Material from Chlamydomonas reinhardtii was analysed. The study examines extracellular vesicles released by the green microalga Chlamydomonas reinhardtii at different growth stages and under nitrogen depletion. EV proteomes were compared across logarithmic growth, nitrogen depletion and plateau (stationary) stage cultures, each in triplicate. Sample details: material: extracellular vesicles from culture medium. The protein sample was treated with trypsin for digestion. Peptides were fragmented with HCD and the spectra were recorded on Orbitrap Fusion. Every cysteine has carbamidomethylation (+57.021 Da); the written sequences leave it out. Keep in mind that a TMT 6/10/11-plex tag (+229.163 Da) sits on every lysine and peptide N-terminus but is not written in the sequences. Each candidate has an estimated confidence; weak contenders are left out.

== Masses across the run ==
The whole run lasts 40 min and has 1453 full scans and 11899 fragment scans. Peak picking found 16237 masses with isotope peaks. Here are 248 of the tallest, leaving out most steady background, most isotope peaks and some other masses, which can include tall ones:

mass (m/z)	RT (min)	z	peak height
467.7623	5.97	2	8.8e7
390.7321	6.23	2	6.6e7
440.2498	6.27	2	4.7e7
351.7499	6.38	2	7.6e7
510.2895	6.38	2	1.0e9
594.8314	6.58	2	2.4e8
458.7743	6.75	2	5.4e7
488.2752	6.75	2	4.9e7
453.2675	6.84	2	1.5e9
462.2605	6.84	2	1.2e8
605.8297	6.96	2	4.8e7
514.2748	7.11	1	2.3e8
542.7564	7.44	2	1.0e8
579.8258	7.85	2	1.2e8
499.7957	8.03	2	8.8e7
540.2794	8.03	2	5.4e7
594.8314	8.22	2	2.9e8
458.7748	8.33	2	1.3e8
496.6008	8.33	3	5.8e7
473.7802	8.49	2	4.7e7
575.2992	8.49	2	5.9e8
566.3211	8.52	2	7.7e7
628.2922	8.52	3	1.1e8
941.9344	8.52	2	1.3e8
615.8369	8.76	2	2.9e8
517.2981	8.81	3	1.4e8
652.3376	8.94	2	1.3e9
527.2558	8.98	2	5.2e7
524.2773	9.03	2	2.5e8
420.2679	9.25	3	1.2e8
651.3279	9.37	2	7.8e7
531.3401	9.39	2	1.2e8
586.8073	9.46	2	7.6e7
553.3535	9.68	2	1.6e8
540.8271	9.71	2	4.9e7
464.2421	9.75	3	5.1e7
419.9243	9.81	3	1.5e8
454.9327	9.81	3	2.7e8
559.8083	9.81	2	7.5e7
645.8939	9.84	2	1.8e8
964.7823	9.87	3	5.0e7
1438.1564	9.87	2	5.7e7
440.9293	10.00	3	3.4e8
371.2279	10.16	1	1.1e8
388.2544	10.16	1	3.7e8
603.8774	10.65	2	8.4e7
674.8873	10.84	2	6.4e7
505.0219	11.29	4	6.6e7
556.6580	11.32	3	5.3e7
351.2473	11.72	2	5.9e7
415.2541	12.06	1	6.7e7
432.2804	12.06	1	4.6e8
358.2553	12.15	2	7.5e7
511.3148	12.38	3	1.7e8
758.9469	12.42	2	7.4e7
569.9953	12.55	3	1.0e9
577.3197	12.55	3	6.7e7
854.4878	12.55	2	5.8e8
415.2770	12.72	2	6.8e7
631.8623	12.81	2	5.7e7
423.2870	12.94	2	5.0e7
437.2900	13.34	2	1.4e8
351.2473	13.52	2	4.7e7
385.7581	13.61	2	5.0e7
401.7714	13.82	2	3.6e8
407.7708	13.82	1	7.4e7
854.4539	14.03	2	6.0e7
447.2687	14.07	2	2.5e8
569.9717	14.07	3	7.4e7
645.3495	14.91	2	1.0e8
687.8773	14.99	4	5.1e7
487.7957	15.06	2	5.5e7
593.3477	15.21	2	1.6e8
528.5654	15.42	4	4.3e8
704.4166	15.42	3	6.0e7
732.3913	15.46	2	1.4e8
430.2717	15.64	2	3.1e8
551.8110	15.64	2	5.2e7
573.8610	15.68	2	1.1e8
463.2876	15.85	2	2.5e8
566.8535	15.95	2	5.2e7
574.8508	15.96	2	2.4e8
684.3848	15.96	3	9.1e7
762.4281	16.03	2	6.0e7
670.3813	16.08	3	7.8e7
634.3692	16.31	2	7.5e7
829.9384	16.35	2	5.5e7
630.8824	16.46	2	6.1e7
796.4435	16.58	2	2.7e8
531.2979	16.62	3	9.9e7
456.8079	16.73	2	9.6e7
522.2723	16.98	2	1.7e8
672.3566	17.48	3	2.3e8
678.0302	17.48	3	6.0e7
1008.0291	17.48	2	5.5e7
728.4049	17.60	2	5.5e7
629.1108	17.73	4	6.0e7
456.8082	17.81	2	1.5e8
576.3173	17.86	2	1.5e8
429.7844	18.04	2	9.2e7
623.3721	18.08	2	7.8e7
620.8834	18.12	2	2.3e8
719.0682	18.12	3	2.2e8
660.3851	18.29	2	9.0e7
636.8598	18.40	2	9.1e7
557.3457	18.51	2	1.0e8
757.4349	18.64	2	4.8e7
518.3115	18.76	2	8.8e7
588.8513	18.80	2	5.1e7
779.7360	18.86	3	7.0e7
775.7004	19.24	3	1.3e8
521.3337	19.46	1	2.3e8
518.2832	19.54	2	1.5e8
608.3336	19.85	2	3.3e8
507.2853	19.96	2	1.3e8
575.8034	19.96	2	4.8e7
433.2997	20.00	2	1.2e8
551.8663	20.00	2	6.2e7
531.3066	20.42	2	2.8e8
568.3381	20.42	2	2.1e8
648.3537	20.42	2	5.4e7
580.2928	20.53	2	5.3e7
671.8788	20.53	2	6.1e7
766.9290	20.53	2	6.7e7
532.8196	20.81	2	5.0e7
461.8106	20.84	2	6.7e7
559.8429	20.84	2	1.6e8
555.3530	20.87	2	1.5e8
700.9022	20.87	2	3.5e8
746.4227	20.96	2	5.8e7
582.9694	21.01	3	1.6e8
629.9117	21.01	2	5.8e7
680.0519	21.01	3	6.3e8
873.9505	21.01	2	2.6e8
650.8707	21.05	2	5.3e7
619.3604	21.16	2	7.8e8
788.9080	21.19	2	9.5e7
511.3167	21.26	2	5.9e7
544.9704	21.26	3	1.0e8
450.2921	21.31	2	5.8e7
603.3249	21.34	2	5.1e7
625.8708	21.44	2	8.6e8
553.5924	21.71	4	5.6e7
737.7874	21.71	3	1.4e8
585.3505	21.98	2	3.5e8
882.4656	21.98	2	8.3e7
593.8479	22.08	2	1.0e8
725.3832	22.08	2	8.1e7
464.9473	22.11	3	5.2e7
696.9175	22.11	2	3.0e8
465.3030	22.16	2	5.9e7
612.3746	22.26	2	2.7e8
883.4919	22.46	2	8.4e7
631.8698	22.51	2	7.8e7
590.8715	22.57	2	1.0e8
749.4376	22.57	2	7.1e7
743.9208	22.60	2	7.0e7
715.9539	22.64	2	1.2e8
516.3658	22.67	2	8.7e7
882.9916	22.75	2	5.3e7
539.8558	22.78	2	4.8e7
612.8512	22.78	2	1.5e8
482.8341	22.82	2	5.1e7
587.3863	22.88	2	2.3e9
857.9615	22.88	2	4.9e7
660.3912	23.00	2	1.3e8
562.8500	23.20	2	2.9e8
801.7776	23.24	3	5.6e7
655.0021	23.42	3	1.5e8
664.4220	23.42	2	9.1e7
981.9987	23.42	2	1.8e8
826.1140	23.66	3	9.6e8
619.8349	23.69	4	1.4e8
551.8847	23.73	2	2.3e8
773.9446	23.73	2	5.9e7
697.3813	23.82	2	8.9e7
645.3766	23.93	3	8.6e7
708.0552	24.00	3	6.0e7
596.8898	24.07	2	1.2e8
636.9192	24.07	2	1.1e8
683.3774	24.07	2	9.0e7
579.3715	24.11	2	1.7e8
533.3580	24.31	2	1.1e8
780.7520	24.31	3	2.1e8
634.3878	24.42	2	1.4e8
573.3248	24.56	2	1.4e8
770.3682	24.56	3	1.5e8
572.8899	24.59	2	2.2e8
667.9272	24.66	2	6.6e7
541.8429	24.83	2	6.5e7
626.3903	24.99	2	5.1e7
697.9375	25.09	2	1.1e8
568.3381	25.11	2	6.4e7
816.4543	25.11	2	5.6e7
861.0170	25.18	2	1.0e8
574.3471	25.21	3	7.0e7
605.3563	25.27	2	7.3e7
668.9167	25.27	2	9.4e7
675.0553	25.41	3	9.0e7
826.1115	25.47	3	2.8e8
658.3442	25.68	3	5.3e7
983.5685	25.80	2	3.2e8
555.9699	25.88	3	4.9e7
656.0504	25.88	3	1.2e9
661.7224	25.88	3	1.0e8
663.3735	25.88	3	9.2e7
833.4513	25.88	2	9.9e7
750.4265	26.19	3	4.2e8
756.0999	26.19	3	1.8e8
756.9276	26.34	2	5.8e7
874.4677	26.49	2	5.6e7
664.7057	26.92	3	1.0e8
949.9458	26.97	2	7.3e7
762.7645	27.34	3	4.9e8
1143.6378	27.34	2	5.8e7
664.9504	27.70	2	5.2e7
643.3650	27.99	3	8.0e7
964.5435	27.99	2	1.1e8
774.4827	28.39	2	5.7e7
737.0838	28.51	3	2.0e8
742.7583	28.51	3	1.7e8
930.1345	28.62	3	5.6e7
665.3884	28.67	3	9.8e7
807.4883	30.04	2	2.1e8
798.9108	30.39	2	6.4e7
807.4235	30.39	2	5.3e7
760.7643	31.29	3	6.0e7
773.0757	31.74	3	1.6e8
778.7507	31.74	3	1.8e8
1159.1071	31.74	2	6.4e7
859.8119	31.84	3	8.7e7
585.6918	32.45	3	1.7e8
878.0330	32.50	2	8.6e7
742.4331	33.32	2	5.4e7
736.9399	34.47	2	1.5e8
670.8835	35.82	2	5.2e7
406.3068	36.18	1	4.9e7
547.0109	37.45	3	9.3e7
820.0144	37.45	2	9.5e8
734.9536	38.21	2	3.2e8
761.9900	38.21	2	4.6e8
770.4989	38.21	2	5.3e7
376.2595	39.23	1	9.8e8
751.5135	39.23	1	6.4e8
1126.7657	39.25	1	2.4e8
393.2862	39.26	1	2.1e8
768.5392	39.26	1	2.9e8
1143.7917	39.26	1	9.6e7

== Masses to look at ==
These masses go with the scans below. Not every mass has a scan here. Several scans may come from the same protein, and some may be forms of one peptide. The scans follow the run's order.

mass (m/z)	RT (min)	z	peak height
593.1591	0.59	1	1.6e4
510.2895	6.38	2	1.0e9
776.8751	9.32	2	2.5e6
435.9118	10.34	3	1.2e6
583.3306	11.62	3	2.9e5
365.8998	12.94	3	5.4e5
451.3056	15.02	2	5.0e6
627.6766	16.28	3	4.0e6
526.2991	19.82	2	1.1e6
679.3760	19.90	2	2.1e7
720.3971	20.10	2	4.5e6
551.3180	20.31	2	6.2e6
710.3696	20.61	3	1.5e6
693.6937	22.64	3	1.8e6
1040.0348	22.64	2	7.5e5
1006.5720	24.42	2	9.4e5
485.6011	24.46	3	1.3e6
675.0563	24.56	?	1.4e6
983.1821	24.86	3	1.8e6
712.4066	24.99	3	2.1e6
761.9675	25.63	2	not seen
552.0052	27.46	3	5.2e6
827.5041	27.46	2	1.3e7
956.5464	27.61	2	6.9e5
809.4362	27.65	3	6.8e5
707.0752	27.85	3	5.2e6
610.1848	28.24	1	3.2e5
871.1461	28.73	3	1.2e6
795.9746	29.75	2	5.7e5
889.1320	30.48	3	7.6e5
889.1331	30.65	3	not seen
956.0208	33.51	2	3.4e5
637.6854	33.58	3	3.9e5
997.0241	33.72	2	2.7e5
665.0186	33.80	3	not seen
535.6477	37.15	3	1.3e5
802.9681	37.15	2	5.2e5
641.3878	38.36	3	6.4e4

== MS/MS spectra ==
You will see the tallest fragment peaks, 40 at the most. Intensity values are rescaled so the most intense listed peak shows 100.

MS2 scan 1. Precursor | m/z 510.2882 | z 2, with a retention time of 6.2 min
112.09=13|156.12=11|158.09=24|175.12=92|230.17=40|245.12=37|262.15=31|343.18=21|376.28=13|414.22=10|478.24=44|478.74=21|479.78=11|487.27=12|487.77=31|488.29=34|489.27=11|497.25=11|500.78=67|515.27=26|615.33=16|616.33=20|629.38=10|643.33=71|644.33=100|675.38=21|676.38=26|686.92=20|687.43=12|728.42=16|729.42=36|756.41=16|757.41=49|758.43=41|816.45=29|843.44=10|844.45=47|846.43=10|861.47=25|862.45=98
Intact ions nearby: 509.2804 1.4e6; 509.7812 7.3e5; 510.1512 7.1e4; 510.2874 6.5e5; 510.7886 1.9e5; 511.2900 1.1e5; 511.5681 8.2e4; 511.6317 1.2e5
Candidate: ALQSESR (0.45)
Source protein: Protein kinase domain-containing protein (CHLRE_17g734250v5, A0A2K3CR86), if the peptide is right
Fragment matches:
ion	m/z
y1	175.12
y2	262.15
b4	629.38
b5	758.43
y1-NH3	158.09
y2-NH3	245.12
imm. R-NH3	112.09
intact tag	230.17

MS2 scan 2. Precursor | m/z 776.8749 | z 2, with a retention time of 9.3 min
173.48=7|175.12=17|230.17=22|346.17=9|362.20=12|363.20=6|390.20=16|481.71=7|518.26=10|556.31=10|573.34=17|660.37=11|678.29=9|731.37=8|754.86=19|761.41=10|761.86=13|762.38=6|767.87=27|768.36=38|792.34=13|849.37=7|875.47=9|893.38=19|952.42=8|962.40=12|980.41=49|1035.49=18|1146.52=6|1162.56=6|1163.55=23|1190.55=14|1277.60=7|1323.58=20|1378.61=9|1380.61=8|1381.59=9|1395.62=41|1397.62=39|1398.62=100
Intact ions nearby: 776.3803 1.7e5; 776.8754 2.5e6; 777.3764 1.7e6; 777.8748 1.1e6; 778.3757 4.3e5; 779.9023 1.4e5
Candidate: CQCNTSPLSTR (0.99)
Source protein: Pherophorin domain-containing protein (CHLRE_09g404201v5, A0A2K3DCL5)
Fragment matches:
ion	m/z
y1	175.12
y3	363.20
y5	573.34
y6	660.37
y7	761.41
y8	875.47
y9	1035.49
y10	1163.55
b1	390.20
b2	518.26
b3	678.29
b4	792.34
b5	893.38
b6	980.41
b8	1190.55
y3-NH3	346.17
y5-NH3	556.31
y10-NH3	1146.52
b6-H2O	962.40
a1	362.20
a6	952.42
a8	1162.56
p-H2O^2	767.87
p-NH3^2	768.36
intact tag	230.17

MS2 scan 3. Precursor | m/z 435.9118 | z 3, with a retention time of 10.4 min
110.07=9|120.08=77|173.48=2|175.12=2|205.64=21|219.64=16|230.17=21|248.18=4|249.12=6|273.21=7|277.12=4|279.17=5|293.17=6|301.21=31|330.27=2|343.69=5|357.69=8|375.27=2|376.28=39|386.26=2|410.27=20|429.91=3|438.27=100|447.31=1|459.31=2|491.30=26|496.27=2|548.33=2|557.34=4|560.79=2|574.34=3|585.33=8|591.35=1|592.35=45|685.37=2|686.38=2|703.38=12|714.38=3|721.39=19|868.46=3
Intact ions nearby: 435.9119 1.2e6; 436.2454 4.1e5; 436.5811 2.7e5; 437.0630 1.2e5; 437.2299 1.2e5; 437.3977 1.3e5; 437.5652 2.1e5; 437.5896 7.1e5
Candidate: AHFETDK (0.99)
Source protein: Tr-type G domain-containing protein (CHLRE_06g284750v5, A0A2K3DPW5)
Fragment matches:
ion	m/z
y1	376.28
y2	491.30
y3	592.35
y4	721.39
y5	868.46
b1	301.21
b2	438.27
b2^2	219.64
b3	585.33
b3^2	293.17
b4	714.38
b4^2	357.69
y3-H2O	574.34
y4-H2O	703.38
a1	273.21
a2	410.27
a3	557.34
a4	686.38
p-H2O^3	429.91
FE-CO internal	249.12
FE internal	277.12
imm. H	110.07
imm. F	120.08
intact tag	230.17

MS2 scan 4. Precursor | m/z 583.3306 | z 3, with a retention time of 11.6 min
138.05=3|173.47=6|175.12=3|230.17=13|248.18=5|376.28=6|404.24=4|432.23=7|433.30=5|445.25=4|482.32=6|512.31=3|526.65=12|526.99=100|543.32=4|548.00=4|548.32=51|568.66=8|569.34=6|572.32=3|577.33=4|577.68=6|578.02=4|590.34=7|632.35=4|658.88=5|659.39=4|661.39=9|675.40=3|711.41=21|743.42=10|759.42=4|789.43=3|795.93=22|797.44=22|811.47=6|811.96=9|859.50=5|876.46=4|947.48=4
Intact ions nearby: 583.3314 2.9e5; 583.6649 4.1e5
Candidate: SDTVTRPTPGMK (0.90)
Source protein: Aromatic amino acid beta-eliminating lyase/threonine aldolase domain-containing protein (CHLRE_10g423550v5, A8ICF1)
Fragment matches:
ion	m/z
y1	376.28
y4	661.39
y6	859.50
y10^2	658.88
b2	432.23
b4	632.35
b6^2	445.25
a2	404.24
p-H2O^3	577.33
intact tag	230.17

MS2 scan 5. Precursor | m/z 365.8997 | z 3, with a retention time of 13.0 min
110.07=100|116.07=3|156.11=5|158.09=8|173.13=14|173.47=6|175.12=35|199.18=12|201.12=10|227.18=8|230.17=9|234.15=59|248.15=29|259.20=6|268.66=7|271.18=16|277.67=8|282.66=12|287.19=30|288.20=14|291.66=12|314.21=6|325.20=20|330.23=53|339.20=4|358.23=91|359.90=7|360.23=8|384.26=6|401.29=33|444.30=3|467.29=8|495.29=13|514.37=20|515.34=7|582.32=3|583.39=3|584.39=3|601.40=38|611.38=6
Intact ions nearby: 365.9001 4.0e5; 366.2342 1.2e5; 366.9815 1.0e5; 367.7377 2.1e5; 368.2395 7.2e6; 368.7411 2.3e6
Candidate: GAHSLLLR (0.99)
Source protein: Protein kinase domain-containing protein (CHLRE_16g664850v5, A0A2K3CTS3)
Fragment matches:
ion	m/z
y1	175.12
y2	288.20
y3	401.29
y4	514.37
y5	601.40
b1	287.19
b2	358.23
b3	495.29
b3^2	248.15
b4	582.32
b4^2	291.66
y1-NH3	158.09
y2-NH3	271.18
y3-NH3	384.26
y5-H2O	583.39
b4-H2O^2	282.66
b5-H2O^2	339.20
a1	259.20
a2	330.23
a3	467.29
p-H2O^3	359.90
SL-CO internal	173.13
LL-CO internal	199.18
SL internal	201.12
LL internal	227.18
SLL internal	314.21
imm. H	110.07
intact tag	230.17
p-H2O^3 13C	360.23

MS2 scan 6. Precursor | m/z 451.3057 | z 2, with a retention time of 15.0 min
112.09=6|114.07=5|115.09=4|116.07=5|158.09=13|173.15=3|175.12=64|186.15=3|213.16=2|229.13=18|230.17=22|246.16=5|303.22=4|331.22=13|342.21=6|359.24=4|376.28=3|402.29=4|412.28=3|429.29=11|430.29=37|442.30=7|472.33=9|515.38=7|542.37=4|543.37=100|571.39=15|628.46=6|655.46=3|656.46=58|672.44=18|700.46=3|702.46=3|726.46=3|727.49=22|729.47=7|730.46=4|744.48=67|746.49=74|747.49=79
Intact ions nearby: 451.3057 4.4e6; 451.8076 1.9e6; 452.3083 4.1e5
Candidate: unassigned

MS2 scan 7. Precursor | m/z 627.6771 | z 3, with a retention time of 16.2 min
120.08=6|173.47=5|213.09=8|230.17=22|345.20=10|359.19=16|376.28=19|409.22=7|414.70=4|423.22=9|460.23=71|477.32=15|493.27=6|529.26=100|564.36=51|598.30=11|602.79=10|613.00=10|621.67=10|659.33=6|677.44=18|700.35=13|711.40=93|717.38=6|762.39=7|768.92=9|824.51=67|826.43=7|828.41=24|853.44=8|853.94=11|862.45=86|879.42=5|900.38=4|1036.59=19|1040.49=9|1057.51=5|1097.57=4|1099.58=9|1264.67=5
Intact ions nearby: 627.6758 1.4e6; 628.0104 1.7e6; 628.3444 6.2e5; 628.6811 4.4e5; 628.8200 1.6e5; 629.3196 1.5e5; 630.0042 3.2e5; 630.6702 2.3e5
Candidate: DDTRQPDFISTK (0.99)
Source protein: Peptidase C14 caspase domain-containing protein (CHLRE_12g517451v5, A0A2K3D3W9)
Fragment matches:
ion	m/z
y1	376.28
y2	477.32
y3	564.36
y4	677.44
y5	824.51
y7	1036.59
y10^2	711.40
y11^2	768.92
b1	345.20
b2	460.23
b4	717.38
b4^2	359.19
b5^2	423.22
b7	1057.51
b7^2	529.26
b8^2	602.79
b9^2	659.33
b4-NH3	700.35
b5-NH3	828.41
b5-NH3^2	414.70
b7-NH3	1040.49
p-H2O^3	621.67
PD internal	213.09
imm. F	120.08
intact tag	230.17

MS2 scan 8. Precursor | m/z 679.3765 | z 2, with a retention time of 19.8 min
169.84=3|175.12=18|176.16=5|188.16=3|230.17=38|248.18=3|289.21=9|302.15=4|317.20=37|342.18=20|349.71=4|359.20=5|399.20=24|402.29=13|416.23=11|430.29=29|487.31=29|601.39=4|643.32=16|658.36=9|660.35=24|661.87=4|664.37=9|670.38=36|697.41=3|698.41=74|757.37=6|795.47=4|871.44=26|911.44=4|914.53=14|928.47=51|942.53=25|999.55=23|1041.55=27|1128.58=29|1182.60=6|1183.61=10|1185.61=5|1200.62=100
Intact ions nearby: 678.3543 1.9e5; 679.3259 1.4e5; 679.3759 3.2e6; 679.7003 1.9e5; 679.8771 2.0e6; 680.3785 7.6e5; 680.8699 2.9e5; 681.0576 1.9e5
Candidate: SLGPNPFGPSR (0.99)
Source protein: RRM domain-containing protein (CHLRE_01g026450v5, A8HQ72)
Fragment matches:
ion	m/z
y1	175.12
y3	359.20
y4	416.23
y6	660.35
y8	871.44
y9	928.47
y10	1041.55
b1	317.20
b2	430.29
b3	487.31
b5	698.41
b6	795.47
b7	942.53
b8	999.55
y3-NH3	342.18
y4-NH3	399.20
y6-NH3	643.32
y7-NH3	757.37
y9-NH3	911.44
a1	289.21
a2	402.29
a7	914.53
p-H2O^2	670.38
PFG internal	302.15
intact tag	230.17

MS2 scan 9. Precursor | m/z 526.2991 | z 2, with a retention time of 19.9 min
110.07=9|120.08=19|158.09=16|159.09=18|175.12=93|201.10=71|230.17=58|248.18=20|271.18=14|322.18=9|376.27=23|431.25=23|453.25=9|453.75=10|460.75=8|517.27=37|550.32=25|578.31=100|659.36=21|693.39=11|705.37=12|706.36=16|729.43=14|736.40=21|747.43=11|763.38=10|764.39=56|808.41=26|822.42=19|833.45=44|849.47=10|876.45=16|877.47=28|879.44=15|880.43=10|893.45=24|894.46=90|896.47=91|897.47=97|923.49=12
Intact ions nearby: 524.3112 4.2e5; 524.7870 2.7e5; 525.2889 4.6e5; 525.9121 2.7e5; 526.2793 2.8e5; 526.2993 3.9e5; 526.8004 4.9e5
Candidate: YGGAWLR (0.75)
Source protein: F5/8 type C domain-containing protein (CHLRE_11g467632v5, A0A2K3D7I5), if the peptide is right
Fragment matches:
ion	m/z
y1	175.12
y6	659.36
b4	578.31
b5	764.39
y1-NH3	158.09
y2-NH3	271.18
a4	550.32
imm. W	159.09
intact tag	230.17

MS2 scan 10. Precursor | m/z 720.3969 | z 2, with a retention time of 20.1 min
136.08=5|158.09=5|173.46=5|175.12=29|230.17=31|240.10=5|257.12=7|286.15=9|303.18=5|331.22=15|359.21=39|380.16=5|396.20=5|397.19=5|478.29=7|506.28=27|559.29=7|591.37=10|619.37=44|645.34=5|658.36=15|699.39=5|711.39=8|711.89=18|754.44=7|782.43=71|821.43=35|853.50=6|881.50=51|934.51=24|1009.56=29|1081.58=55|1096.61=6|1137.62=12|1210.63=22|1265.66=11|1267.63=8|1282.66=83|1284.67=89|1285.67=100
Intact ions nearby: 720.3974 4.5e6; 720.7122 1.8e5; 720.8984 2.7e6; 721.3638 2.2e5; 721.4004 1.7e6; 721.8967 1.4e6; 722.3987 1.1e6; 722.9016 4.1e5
Candidate: EFLYVQQQR (0.99)
Source protein: Chitinase (CHLRE_01g002787v5, A0A2K3E4S5)
Fragment matches:
ion	m/z
y1	175.12
y2	303.18
y4	559.29
y5	658.36
y6	821.43
y7	934.51
y8	1081.58
b1	359.21
b2	506.28
b3	619.37
b4	782.43
b5	881.50
b6	1009.56
b7	1137.62
y1-NH3	158.09
y2-NH3	286.15
a1	331.22
a2	478.29
a3	591.37
a4	754.44
a5	853.50
p-H2O^2	711.39
p-NH3^2	711.89
QQ internal	257.12
imm. Y	136.08
intact tag	230.17

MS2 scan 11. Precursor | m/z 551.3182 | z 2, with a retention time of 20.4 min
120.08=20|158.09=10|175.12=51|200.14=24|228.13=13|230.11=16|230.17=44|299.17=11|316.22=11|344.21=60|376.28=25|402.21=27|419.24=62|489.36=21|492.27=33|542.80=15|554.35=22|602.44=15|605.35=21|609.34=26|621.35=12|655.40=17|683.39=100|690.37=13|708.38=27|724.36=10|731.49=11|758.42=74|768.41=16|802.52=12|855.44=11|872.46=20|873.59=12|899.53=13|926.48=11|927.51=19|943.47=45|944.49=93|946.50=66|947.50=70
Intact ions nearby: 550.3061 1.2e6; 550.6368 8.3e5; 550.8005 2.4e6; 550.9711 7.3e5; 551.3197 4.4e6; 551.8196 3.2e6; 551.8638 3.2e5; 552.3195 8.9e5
Candidate: NPLEPFR (0.85)
Source protein: Tr-type G domain-containing protein (CHLRE_06g284750v5, A0A2K3DPW5)
Fragment matches:
ion	m/z
y1	175.12
y3	419.24
y6	758.42
b1	344.21
b3	554.35
b4	683.39
b6	927.51
y1-NH3	158.09
y3-NH3	402.21
a1	316.22
a4	655.40
a6	899.53
p-NH3^2	542.80
imm. F	120.08
intact tag	230.17

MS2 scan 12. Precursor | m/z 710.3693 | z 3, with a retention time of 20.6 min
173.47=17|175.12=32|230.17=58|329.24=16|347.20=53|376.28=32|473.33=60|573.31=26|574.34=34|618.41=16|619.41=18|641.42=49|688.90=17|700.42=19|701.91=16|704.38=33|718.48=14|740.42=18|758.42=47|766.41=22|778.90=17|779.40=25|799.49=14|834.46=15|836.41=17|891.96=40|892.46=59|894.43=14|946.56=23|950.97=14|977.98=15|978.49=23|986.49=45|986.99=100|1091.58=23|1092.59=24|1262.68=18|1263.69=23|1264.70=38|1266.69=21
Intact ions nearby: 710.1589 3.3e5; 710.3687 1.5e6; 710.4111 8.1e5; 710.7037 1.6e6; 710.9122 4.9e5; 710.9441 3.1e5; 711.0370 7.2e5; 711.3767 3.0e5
Candidate: LDDSEFKNPYDTAR (0.90)
Source protein: RRM domain-containing protein (CHLRE_01g026450v5, A8HQ72)
Fragment matches:
ion	m/z
y1	175.12
y3	347.20
y11^2	778.90
y12^2	836.41
b3	573.31
b8^2	704.38
b11^2	891.96
b13^2	977.98
intact tag	230.17
y11^2 13C	779.40
b11^2 13C	892.46
b13^2 13C	978.49

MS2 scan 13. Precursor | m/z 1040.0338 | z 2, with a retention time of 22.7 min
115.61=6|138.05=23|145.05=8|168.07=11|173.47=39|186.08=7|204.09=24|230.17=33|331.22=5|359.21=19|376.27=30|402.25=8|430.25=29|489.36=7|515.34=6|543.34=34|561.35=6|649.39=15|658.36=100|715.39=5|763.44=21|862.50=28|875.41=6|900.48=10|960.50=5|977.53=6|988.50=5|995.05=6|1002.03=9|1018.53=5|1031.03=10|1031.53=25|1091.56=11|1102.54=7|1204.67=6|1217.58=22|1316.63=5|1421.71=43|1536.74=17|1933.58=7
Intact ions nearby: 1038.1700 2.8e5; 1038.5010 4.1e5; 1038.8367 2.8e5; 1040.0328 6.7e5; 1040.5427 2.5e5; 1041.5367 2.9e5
Candidate: EALN[Deamidated]GCLNDVNCIK (0.99)
Source protein: Peptidase C14 caspase domain-containing protein (CHLRE_12g517451v5, A0A2K3D3W9)
Fragment matches:
ion	m/z
y1	376.27
y2	489.36
y3	649.39
y4	763.44
y5	862.50
y6	977.53
y7	1091.56
y8	1204.67
y10	1421.71
y11	1536.74
b1	359.21
b2	430.25
b3	543.34
b4	658.36
b5	715.39
b6	875.41
b7	988.50
b8	1102.54
b9	1217.58
b10	1316.63
y6-NH3	960.50
a1	331.22
a2	402.25
a3	515.34
p-H2O^2	1031.03
p-NH3^2	1031.53
intact tag	230.17

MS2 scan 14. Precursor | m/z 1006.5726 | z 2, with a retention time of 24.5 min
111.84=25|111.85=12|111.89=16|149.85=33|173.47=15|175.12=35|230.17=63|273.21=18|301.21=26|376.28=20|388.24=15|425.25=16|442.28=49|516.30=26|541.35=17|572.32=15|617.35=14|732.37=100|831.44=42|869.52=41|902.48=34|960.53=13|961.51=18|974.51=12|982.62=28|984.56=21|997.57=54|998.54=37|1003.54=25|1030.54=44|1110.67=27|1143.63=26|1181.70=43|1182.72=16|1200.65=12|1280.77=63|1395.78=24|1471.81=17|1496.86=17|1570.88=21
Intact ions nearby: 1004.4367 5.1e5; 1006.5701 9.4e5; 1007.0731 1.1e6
Candidate: ASQTDVAQLGTAVVPVAR (0.99)
Source protein: Chitinase (CHLRE_01g002787v5, A0A2K3E4S5)
Fragment matches:
ion	m/z
y1	175.12
y4	442.28
y5	541.35
y9	869.52
y10	982.62
y11	1110.67
y12	1181.70
y13	1280.77
y14	1395.78
y15	1496.86
b1	301.21
b2	388.24
b3	516.30
b4	617.35
b5	732.37
b6	831.44
b7	902.48
b8	1030.54
b9	1143.63
b10	1200.65
b13	1471.81
b14	1570.88
y4-NH3	425.25
a1	273.21
p-H2O^2	997.57
intact tag	230.17

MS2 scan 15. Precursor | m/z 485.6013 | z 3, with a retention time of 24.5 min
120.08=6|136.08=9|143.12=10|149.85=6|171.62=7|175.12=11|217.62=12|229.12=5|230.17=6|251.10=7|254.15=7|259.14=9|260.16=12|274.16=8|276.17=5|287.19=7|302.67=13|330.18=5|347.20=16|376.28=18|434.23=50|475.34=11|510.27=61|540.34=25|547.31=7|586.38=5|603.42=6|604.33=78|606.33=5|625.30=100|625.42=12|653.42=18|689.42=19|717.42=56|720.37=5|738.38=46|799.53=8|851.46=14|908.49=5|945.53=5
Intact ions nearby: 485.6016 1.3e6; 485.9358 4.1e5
Candidate: GM[Oxidation]LGLIDYATR (0.99)
Source protein: RRM domain-containing protein (CHLRE_01g026450v5, A8HQ72)
Fragment matches:
ion	m/z
y1	175.12
y2	276.17
y3	347.20
y4	510.27
y5	625.30
y6	738.38
y7	851.46
y8	908.49
b1	287.19
b2	434.23
b3	547.31
b4	604.33
b5	717.42
b7	945.53
y2-NH3	259.14
y3-NH3	330.18
y6-H2O	720.37
b4-CH4SO	540.34
b5-CH4SO	653.42
a5	689.42
ID internal	229.12
imm. Y	136.08
intact tag	230.17

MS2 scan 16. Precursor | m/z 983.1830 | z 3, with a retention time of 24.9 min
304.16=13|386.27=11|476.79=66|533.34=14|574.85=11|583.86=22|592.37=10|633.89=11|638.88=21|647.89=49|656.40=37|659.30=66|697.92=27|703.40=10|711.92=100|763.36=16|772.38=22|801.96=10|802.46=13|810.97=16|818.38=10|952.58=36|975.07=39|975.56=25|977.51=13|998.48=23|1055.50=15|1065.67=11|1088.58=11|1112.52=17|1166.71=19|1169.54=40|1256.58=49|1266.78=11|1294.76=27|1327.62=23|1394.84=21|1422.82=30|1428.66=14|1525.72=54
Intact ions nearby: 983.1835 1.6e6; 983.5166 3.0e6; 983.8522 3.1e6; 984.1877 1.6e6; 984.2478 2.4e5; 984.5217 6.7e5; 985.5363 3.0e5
Candidate: RPAGLLDLTQQPTASGGGPELPEEER (0.99)
Source protein: Chitinase (CHLRE_01g002787v5, A0A2K3E4S5)
Fragment matches:
ion	m/z
y2	304.16
y5	659.30
y6	772.38
y8	998.48
y9	1055.50
y10	1112.52
y11	1169.54
y12	1256.58
y13	1327.62
y14	1428.66
y15	1525.72
y15^2	763.36
b1	386.27
b7	952.58
b7^2	476.79
b8	1065.67
b8^2	533.34
b9	1166.71
b9^2	583.86
b10	1294.76
b10^2	647.89
b11	1422.82
b11^2	711.92
b13^2	810.97
b20^2	1088.58
y16-H2O^2	818.38
b9-H2O^2	574.85
b10-H2O^2	638.88
b11-NH3^2	703.40
b13-H2O^2	801.96
b13-NH3^2	802.46
a10	1266.78
a11	1394.84
p-NH3^3	977.51

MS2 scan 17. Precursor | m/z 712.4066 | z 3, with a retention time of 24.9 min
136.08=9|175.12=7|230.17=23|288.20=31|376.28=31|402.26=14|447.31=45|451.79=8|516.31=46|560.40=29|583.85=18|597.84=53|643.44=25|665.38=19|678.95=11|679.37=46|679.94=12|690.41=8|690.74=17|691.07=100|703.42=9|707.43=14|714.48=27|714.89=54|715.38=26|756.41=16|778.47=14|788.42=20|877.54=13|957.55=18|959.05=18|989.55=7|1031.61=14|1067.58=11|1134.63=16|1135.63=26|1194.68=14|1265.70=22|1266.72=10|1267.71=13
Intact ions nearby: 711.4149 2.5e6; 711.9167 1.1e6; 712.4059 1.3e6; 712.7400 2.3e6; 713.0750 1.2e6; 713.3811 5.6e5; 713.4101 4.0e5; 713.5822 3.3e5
Candidate: KSEVEYYAM[Oxidation]LAK (0.99)
Source protein: Ribosomal protein eL8/eL30/eS12/Gadd45 domain-containing protein (CHLRE_10g420750v5, A8ICT1)
Fragment matches:
ion	m/z
y1	376.28
y2	447.31
y3	560.40
y4	707.43
y5	778.47
b3^2	402.26
b4^2	451.79
b5	1031.61
b5^2	516.31
b6	1194.68
b6^2	597.84
b7^2	679.37
b8^2	714.89
b9^2	788.42
y4-CH4SO	643.44
y4-NH3	690.41
y6-CH4SO	877.54
p-CH4SO^3	691.07
imm. Y	136.08
intact tag	230.17

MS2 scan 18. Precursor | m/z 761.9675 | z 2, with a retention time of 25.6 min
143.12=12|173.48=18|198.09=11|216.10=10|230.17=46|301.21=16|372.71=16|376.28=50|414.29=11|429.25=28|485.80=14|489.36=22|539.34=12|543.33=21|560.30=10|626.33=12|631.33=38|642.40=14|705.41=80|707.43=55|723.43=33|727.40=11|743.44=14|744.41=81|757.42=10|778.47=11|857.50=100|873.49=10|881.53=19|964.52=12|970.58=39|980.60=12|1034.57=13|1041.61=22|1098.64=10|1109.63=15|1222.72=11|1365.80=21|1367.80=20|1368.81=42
Candidate: ALEVTYQLK (0.99)
Source protein: Peptidase M24 domain-containing protein (CHLRE_13g604650v5, A8JAW4)
Fragment matches:
ion	m/z
y1	376.28
y2	489.36
y5	881.53
y6	980.60
y7	1109.63
y8	1222.72
b1	301.21
b2	414.29
b3	543.33
b4	642.40
b5	743.44
b7	1034.57
intact tag	230.17

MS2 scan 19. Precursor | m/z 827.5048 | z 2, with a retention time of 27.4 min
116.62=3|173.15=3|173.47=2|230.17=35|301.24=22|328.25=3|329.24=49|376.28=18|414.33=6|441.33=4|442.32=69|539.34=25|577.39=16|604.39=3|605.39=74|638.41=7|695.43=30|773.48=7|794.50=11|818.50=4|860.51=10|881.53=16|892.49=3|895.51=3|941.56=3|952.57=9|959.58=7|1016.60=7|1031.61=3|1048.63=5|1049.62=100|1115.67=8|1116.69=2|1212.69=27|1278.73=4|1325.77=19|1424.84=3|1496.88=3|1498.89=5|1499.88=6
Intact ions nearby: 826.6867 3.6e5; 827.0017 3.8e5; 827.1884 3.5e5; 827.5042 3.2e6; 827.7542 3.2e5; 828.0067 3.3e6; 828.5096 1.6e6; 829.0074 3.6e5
Candidate: VLYPASVGVYK (0.99)
Source protein: Flagellar associated protein (CHLRE_02g077750v5, A0A2K3E094)
Fragment matches:
ion	m/z
y1	376.28
y2	539.34
y3	638.41
y4	695.43
y5	794.50
y6	881.53
y7	952.57
y8	1049.62
y9	1212.69
y10	1325.77
b1	329.24
b2	442.32
b3	605.39
b5	773.48
b6	860.51
b7	959.58
b8	1016.60
b9	1115.67
b10	1278.73
y8-H2O	1031.61
a1	301.24
a2	414.33
a3	577.39
p-H2O^2	818.50
intact tag	230.17

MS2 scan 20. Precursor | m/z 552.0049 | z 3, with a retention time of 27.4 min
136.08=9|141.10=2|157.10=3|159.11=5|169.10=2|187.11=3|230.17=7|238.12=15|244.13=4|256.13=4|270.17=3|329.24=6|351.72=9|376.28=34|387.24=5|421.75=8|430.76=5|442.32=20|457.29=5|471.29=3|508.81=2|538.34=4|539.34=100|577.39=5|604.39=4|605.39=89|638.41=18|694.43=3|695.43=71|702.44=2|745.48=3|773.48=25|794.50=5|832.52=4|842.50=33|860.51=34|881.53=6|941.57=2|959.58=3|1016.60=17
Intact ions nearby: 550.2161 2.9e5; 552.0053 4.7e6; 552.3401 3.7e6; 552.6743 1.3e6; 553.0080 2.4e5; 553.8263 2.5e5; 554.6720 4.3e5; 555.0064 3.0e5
Same neutral mass as scan 19, at another charge and at about the same time. Recurring here: that scan's b7, b8, y1, y2, y3, y4, y5 and y6.
Candidate: VLYPASVGVYK (0.99)
Source protein: Flagellar associated protein (CHLRE_02g077750v5, A0A2K3E094)
Fragment matches:
ion	m/z
y1	376.28
y2	539.34
y2^2	270.17
y3	638.41
y4	695.43
y5	794.50
y6	881.53
b1	329.24
b2	442.32
b3	605.39
b4	702.44
b5	773.48
b6	860.51
b7	959.58
b8	1016.60
b6-H2O	842.50
b7-H2O	941.57
a3	577.39
a5	745.48
a6	832.52
PA-CO internal	141.10
VG internal	157.10
SV-CO internal	159.11
PA internal	169.10
SV internal	187.11
PAS-H2O internal	238.12
SVG internal	244.13
PAS internal	256.13
imm. Y	136.08
intact tag	230.17

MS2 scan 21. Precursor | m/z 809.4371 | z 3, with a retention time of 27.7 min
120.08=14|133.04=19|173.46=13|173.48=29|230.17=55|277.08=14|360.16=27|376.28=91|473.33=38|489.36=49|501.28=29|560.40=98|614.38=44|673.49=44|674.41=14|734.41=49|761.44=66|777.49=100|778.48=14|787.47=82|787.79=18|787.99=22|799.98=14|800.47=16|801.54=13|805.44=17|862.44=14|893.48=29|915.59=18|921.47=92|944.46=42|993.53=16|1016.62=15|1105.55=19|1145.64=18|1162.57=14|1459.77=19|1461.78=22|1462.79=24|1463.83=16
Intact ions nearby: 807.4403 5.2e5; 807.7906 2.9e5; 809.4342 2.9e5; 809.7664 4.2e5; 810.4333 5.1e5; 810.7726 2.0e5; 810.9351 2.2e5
Candidate: EAALFCPSGTM[Oxidation]TNQIAIK (0.99)
Source protein: Aromatic amino acid beta-eliminating lyase/threonine aldolase domain-containing protein (CHLRE_10g423550v5, A8ICF1)
Fragment matches:
ion	m/z
y1	376.28
y2	489.36
y3	560.40
y4	673.49
y5	801.54
y6	915.59
y7	1016.62
b3	501.28
b4	614.38
b5	761.44
b6	921.47
b8	1105.55
b9	1162.57
y8-H2O	1145.64
a6	893.48
imm. F	120.08
imm. C(cam)	133.04
intact tag	230.17

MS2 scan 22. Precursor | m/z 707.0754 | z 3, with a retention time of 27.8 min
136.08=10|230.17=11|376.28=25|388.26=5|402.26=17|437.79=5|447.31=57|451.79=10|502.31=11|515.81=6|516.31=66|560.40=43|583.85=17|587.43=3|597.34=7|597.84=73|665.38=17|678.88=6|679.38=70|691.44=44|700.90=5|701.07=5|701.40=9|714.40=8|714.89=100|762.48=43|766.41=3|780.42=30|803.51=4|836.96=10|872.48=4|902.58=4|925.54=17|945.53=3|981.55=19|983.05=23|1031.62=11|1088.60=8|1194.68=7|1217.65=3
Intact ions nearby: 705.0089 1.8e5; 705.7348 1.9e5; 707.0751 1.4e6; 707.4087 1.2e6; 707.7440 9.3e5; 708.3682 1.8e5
Compared with scan 17, the neutral mass is about 15.99 Da lighter. Shared peaks include scan 17's b5^2, b6, b6^2, b7^2, b8^2, y1, y2 and y3. Moved by the same mass, divided by the ion's charge: scan 17's b9^2 to 780.42, y4 to 691.44, y5 to 762.48.
Candidate: KSEVEYYAMLAK (0.99)
Source protein: Ribosomal protein eL8/eL30/eS12/Gadd45 domain-containing protein (CHLRE_10g420750v5, A8ICT1)
Fragment matches:
ion	m/z
y1	376.28
y2	447.31
y3	560.40
y4	691.44
y5	762.48
y6	925.54
y7	1088.60
y8	1217.65
b1	587.43
b3	803.51
b3^2	402.26
b4	902.58
b4^2	451.79
b5	1031.62
b5^2	516.31
b6	1194.68
b6^2	597.84
b7^2	679.38
b8^2	714.89
b9^2	780.42
b10^2	836.96
b11^2	872.48
p-H2O^3	701.07
p-NH3^3	701.40
imm. Y	136.08
intact tag	230.17

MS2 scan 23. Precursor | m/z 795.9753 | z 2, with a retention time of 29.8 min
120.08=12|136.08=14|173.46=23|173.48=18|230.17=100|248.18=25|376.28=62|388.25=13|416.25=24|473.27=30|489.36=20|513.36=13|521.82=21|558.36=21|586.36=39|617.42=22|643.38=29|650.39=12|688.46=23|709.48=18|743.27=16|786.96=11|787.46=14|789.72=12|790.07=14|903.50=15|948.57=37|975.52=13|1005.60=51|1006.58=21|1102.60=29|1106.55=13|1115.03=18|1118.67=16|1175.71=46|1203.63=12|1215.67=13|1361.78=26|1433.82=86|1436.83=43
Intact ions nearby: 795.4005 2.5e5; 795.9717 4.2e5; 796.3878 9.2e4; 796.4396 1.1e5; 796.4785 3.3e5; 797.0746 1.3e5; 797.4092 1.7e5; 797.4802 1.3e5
Candidate: WGLGPYAQIK (0.99)
Source protein: Uncharacterized protein (CHLRE_03g172950v5, A0A2K3DX78)
Fragment matches:
ion	m/z
y1	376.28
y2	489.36
y3	617.42
y4	688.46
y6	948.57
y7	1005.60
y8	1118.67
y9	1175.71
b1	416.25
b2	473.27
b3	586.36
b4	643.38
b6	903.50
b8	1102.60
b9	1215.67
a1	388.25
a3	558.36
p-H2O^2	786.96
p-NH3^2	787.46
imm. Y	136.08
intact tag	230.17

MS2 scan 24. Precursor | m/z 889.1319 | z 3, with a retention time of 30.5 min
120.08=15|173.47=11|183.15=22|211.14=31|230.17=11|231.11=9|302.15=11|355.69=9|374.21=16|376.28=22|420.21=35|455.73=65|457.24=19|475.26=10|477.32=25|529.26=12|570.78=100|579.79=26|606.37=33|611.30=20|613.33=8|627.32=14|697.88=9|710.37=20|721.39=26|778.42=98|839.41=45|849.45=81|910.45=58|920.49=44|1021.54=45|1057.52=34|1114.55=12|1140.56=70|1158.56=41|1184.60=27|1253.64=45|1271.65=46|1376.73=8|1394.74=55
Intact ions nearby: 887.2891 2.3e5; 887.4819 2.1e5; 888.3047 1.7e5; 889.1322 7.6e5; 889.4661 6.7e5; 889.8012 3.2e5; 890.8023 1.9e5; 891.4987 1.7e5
Candidate: HEDVEAFTIPLYTAAGDETK (0.99)
Source protein: Flagellar associated protein (CHLRE_02g077750v5, A0A2K3E094)
Fragment matches:
ion	m/z
y1	376.28
y2	477.32
y3	606.37
y4	721.39
y5	778.42
y6	849.45
y7	920.49
y8	1021.54
y9	1184.60
y11	1394.74
y11^2	697.88
b3	611.30
b4	710.37
b4^2	355.69
b5	839.41
b5^2	420.21
b6	910.45
b6^2	455.73
b7	1057.52
b7^2	529.26
b8	1158.56
b8^2	579.79
b9	1271.65
y11-H2O	1376.73
b8-H2O	1140.56
b8-H2O^2	570.78
b9-H2O	1253.64
b9-H2O^2	627.32
IP-CO internal	183.15
IP internal	211.14
PLY internal	374.21
PLYT internal	475.26
imm. F	120.08
intact tag	230.17

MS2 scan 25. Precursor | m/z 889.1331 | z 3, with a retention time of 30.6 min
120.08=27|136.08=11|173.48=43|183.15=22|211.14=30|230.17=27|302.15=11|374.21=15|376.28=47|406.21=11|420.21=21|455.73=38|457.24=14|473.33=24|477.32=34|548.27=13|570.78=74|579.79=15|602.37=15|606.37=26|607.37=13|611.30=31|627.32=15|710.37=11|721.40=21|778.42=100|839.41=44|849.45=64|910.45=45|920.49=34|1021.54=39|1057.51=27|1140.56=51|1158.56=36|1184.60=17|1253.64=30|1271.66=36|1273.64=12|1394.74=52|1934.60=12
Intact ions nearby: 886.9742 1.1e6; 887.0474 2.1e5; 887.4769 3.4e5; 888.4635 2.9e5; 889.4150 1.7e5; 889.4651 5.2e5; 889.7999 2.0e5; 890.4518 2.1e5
Same precursor as scan 24 and at about the same time. Recurring here: that scan's y3, y4, y5, y6, y7, y8, y9 and y11.
Candidate: HEDVEAFTIPLYTAAGDETK (0.99)
Source protein: Flagellar associated protein (CHLRE_02g077750v5, A0A2K3E094)
Fragment matches:
ion	m/z
y1	376.28
y2	477.32
y3	606.37
y4	721.40
y5	778.42
y6	849.45
y7	920.49
y8	1021.54
y9	1184.60
y11	1394.74
b3	611.30
b4	710.37
b5	839.41
b5^2	420.21
b6	910.45
b6^2	455.73
b7	1057.51
b8	1158.56
b8^2	579.79
b9	1271.66
b8-H2O	1140.56
b8-H2O^2	570.78
b9-H2O	1253.64
b9-H2O^2	627.32
IP-CO internal	183.15
IP internal	211.14
PLY internal	374.21
imm. F	120.08
imm. Y	136.08
intact tag	230.17

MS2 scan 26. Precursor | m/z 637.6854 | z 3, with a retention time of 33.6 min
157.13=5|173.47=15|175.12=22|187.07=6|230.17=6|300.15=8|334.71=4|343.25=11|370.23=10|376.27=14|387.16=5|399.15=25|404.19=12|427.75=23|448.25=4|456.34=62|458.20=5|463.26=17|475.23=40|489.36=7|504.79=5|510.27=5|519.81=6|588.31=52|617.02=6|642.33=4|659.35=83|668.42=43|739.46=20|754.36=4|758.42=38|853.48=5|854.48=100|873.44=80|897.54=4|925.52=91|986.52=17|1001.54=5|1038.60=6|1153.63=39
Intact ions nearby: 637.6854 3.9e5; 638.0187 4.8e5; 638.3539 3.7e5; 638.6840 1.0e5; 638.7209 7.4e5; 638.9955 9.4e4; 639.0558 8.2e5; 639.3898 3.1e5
Candidate: LLPDADALDVALANDR (0.99)
Source protein: Chitinase (CHLRE_01g002787v5, A0A2K3E4S5)
Fragment matches:
ion	m/z
y1	175.12
y3	404.19
y4	475.23
y5	588.31
y6	659.35
y7	758.42
y8	873.44
y9	986.52
b1	343.25
b2	456.34
b4	668.42
b5	739.46
b6	854.48
b7	925.52
b8	1038.60
b9	1153.63
y3-NH3	387.16
y4-NH3	458.20
y6-NH3	642.33
DA internal	187.07
DAL internal	300.15
PDAD internal	399.15
intact tag	230.17

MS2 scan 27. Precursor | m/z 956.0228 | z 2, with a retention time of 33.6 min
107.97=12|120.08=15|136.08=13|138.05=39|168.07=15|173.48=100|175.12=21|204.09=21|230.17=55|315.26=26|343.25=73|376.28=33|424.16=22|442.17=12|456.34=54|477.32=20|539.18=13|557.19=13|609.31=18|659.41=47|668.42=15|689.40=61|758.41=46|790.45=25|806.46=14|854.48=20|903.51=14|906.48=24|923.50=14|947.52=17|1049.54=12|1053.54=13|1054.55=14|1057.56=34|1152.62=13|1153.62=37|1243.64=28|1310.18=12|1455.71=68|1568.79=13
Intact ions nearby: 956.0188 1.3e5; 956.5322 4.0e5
Same neutral mass as scan 26, at another charge and at about the same time. The peaks in common include scan 26's b1, b2, b4, b6, b9, y1 and y7.
Candidate: LLPDADALDVALANDR (0.90)
Source protein: Chitinase (CHLRE_01g002787v5, A0A2K3E4S5)
Fragment matches:
ion	m/z
y1	175.12
y7	758.41
y10	1057.56
y12	1243.64
y14	1455.71
y15	1568.79
b1	343.25
b2	456.34
b4	668.42
b6	854.48
b9	1153.62
a1	315.26
p-NH3^2	947.52
intact tag	230.17

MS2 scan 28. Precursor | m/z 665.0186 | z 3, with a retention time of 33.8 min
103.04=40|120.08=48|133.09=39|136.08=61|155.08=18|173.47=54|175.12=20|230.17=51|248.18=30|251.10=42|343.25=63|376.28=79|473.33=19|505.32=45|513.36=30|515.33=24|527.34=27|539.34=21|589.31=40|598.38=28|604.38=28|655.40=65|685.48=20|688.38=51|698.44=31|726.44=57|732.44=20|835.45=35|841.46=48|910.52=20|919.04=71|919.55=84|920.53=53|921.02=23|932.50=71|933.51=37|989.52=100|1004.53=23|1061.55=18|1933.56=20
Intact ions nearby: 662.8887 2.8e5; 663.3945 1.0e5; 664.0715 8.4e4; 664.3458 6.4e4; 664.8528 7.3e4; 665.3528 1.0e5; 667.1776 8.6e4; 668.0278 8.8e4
Candidate: IPSAGAN[Deamidated]YGPFVEWVR (0.99)
Source protein: Flagellar associated protein (CHLRE_02g077750v5, A0A2K3E094)
Fragment matches:
ion	m/z
y1	175.12
y4	589.31
y5	688.38
y6	835.45
y7	932.50
y8	989.52
b1	343.25
b3	527.34
b4	598.38
b5	655.40
b6	726.44
b7	841.46
b8	1004.53
b9	1061.55
a6	698.44
GP internal	155.08
imm. F	120.08
imm. Y	136.08
intact tag	230.17

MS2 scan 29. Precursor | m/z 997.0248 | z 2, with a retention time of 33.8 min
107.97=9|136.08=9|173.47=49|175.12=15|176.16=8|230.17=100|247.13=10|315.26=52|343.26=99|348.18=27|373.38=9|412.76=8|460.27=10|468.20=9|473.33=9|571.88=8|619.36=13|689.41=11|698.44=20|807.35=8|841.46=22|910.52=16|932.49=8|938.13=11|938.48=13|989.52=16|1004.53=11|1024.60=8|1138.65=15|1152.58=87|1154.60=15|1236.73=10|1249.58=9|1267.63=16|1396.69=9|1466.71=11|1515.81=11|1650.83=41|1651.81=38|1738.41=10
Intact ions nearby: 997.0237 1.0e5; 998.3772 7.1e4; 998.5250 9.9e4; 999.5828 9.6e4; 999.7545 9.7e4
The same neutral mass as scan 28, in a different charge state and at about the same time. The peaks in common include scan 28's b1, b7, b8, y1, y7 and y8.
Candidate: IPSAGAN[Deamidated]YGPFVEWVR (0.99)
Source protein: Flagellar associated protein (CHLRE_02g077750v5, A0A2K3E094)
Fragment matches:
ion	m/z
y1	175.12
y3	460.27
y7	932.49
y8	989.52
y9	1152.58
y10	1267.63
y13	1466.71
b1	343.26
b7	841.46
b8	1004.53
a1	315.26
imm. Y	136.08
intact tag	230.17

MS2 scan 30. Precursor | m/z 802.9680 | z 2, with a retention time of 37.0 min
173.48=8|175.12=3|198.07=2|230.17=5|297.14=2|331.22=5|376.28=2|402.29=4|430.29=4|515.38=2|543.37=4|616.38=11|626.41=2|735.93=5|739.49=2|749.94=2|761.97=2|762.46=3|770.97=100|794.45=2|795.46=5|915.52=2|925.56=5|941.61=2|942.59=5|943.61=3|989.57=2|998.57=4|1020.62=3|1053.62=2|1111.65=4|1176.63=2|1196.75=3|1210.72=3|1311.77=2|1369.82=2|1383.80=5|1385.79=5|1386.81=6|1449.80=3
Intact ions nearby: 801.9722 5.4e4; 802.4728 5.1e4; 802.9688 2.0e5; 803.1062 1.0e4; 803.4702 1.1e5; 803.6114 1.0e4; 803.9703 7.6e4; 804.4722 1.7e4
Candidate: TVLM[Oxidation]LADQLLSR (0.99)
Source protein: non-specific serine/threonine protein kinase (CHLRE_12g549750v5, A8IYG8)
Fragment matches:
ion	m/z
y1	175.12
y5	616.38
y8	915.52
b1	331.22
b2	430.29
b3	543.37
b7	989.57
y9-CH4SO	998.57
y10-CH4SO	1111.65
y11-CH4SO	1210.72
b4-CH4SO	626.41
b5-CH4SO	739.49
b7-CH4SO	925.56
b8-CH4SO	1053.62
a2	402.29
a3	515.38
p-CH4SO^2	770.97
p-NH3^2	794.45
intact tag	230.17

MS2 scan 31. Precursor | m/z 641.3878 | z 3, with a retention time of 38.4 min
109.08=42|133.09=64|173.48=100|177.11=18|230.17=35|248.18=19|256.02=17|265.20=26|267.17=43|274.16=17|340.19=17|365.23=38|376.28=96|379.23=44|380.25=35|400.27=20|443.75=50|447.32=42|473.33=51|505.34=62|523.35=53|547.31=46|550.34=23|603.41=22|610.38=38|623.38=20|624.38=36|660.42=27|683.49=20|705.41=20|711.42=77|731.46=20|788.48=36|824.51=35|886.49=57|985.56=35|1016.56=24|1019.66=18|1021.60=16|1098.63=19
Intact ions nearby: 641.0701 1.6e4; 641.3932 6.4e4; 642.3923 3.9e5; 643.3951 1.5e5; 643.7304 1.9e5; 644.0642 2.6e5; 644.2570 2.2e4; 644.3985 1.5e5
Candidate: AVM[Oxidation]PLEVLLTSFK (0.99)
Source protein: Uncharacterized protein (CHLRE_03g172950v5, A0A2K3DX78)
Fragment matches:
ion	m/z
y1	376.28
y2	523.35
y3	610.38
y4	711.42
y5	824.51
b2	400.27
b3	547.31
b6	886.49
b7	985.56
PLE internal	340.19
intact tag	230.17

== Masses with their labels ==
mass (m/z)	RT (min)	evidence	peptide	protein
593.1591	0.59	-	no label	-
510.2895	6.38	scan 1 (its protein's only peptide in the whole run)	ALQSESR (only a guess)	Protein kinase domain-containing protein (A0A2K3CR86), if the peptide is right (rests on one peptide)
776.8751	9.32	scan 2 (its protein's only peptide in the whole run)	CQCNTSPLSTR	Pherophorin domain-containing protein (A0A2K3DCL5) (rests on one peptide)
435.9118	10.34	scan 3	AHFETDK	Tr-type G domain-containing protein (A0A2K3DPW5)
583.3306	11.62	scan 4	SDTVTRPTPGMK	Aromatic amino acid beta-eliminating lyase/threonine aldolase domain-containing protein (A8ICF1)
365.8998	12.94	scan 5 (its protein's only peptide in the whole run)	GAHSLLLR	Protein kinase domain-containing protein (A0A2K3CTS3) (rests on one peptide)
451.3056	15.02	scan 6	no label	-
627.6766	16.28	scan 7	DDTRQPDFISTK	Peptidase C14 caspase domain-containing protein (A0A2K3D3W9)
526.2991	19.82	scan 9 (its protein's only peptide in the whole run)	YGGAWLR (uncertain)	F5/8 type C domain-containing protein (A0A2K3D7I5), if the peptide is right (rests on one peptide)
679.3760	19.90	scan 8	SLGPNPFGPSR	RRM domain-containing protein (A8HQ72)
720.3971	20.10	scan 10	EFLYVQQQR	Chitinase (A0A2K3E4S5)
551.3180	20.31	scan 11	NPLEPFR	Tr-type G domain-containing protein (A0A2K3DPW5)
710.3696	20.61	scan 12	LDDSEFKNPYDTAR	RRM domain-containing protein (A8HQ72)
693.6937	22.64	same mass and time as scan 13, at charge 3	EALN[Deamidated]GCLNDVNCIK	Peptidase C14 caspase domain-containing protein (A0A2K3D3W9)
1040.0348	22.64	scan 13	EALN[Deamidated]GCLNDVNCIK	Peptidase C14 caspase domain-containing protein (A0A2K3D3W9)
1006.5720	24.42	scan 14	ASQTDVAQLGTAVVPVAR	Chitinase (A0A2K3E4S5)
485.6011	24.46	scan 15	GM[Oxidation]LGLIDYATR	RRM domain-containing protein (A8HQ72)
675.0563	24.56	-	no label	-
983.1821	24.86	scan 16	RPAGLLDLTQQPTASGGGPELPEEER	Chitinase (A0A2K3E4S5)
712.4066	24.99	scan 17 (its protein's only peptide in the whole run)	KSEVEYYAM[Oxidation]LAK	Ribosomal protein eL8/eL30/eS12/Gadd45 domain-containing protein (A8ICT1) (rests on one peptide)
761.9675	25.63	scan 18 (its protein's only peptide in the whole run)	ALEVTYQLK	Peptidase M24 domain-containing protein (A8JAW4) (rests on one peptide)
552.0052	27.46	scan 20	VLYPASVGVYK	Flagellar associated protein (A0A2K3E094)
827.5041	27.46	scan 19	VLYPASVGVYK	Flagellar associated protein (A0A2K3E094)
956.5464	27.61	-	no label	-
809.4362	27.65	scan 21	EAALFCPSGTM[Oxidation]TNQIAIK	Aromatic amino acid beta-eliminating lyase/threonine aldolase domain-containing protein (A8ICF1)
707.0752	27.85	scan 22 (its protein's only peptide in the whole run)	KSEVEYYAMLAK	Ribosomal protein eL8/eL30/eS12/Gadd45 domain-containing protein (A8ICT1) (rests on one peptide)
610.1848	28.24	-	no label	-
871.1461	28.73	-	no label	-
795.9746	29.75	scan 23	WGLGPYAQIK	Uncharacterized protein (A0A2K3DX78)
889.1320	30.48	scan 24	HEDVEAFTIPLYTAAGDETK	Flagellar associated protein (A0A2K3E094)
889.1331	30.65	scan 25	HEDVEAFTIPLYTAAGDETK	Flagellar associated protein (A0A2K3E094)
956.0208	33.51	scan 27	LLPDADALDVALANDR	Chitinase (A0A2K3E4S5)
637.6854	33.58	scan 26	LLPDADALDVALANDR	Chitinase (A0A2K3E4S5)
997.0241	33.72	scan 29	IPSAGAN[Deamidated]YGPFVEWVR	Flagellar associated protein (A0A2K3E094)
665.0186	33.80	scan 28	IPSAGAN[Deamidated]YGPFVEWVR	Flagellar associated protein (A0A2K3E094)
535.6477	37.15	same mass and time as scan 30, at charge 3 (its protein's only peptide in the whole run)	TVLM[Oxidation]LADQLLSR	non-specific serine/threonine protein kinase (A8IYG8) (rests on one peptide)
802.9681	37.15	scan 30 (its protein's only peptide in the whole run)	TVLM[Oxidation]LADQLLSR	non-specific serine/threonine protein kinase (A8IYG8) (rests on one peptide)
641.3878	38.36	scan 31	AVM[Oxidation]PLEVLLTSFK	Uncharacterized protein (A0A2K3DX78)

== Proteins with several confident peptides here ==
- Scans 3 and 11: 2 peptides of Tr-type G domain-containing protein (CHLRE_06g284750v5, A0A2K3DPW5). These scans cover residues 214-220 and 372-378 of its 574 residues.
- Scans 4 and 21: 2 peptides of Aromatic amino acid beta-eliminating lyase/threonine aldolase domain-containing protein (CHLRE_10g423550v5, A8ICF1). These scans cover residues 19-30 and 63-80 of its 412 residues.
- Scans 7 and 13: 2 peptides of Peptidase C14 caspase domain-containing protein (CHLRE_12g517451v5, A0A2K3D3W9). These scans cover residues 239-252 and 271-282 of its 505 residues.
- Scans 8, 12 and 15: 3 peptides of RRM domain-containing protein (CHLRE_01g026450v5, A8HQ72). These scans cover residues 155-165, 206-216 and 226-239 of its 338 residues.
- Scans 10, 14, 16, 26 and 27: 4 peptides of Chitinase (CHLRE_01g002787v5, A0A2K3E4S5). These scans cover residues 834-849, 2769-2786, 3043-3051 and 3507-3532 of its 4346 residues.
- Scans 19, 20, 24, 25, 28 and 29: 3 peptides of Flagellar associated protein (CHLRE_02g077750v5, A0A2K3E094). These scans cover residues 185-204, 735-750 and 755-765 of its 773 residues.
- Scans 23 and 31: 2 peptides of Uncharacterized protein (CHLRE_03g172950v5, A0A2K3DX78). These scans cover residues 288-300 and 383-392 of its 525 residues.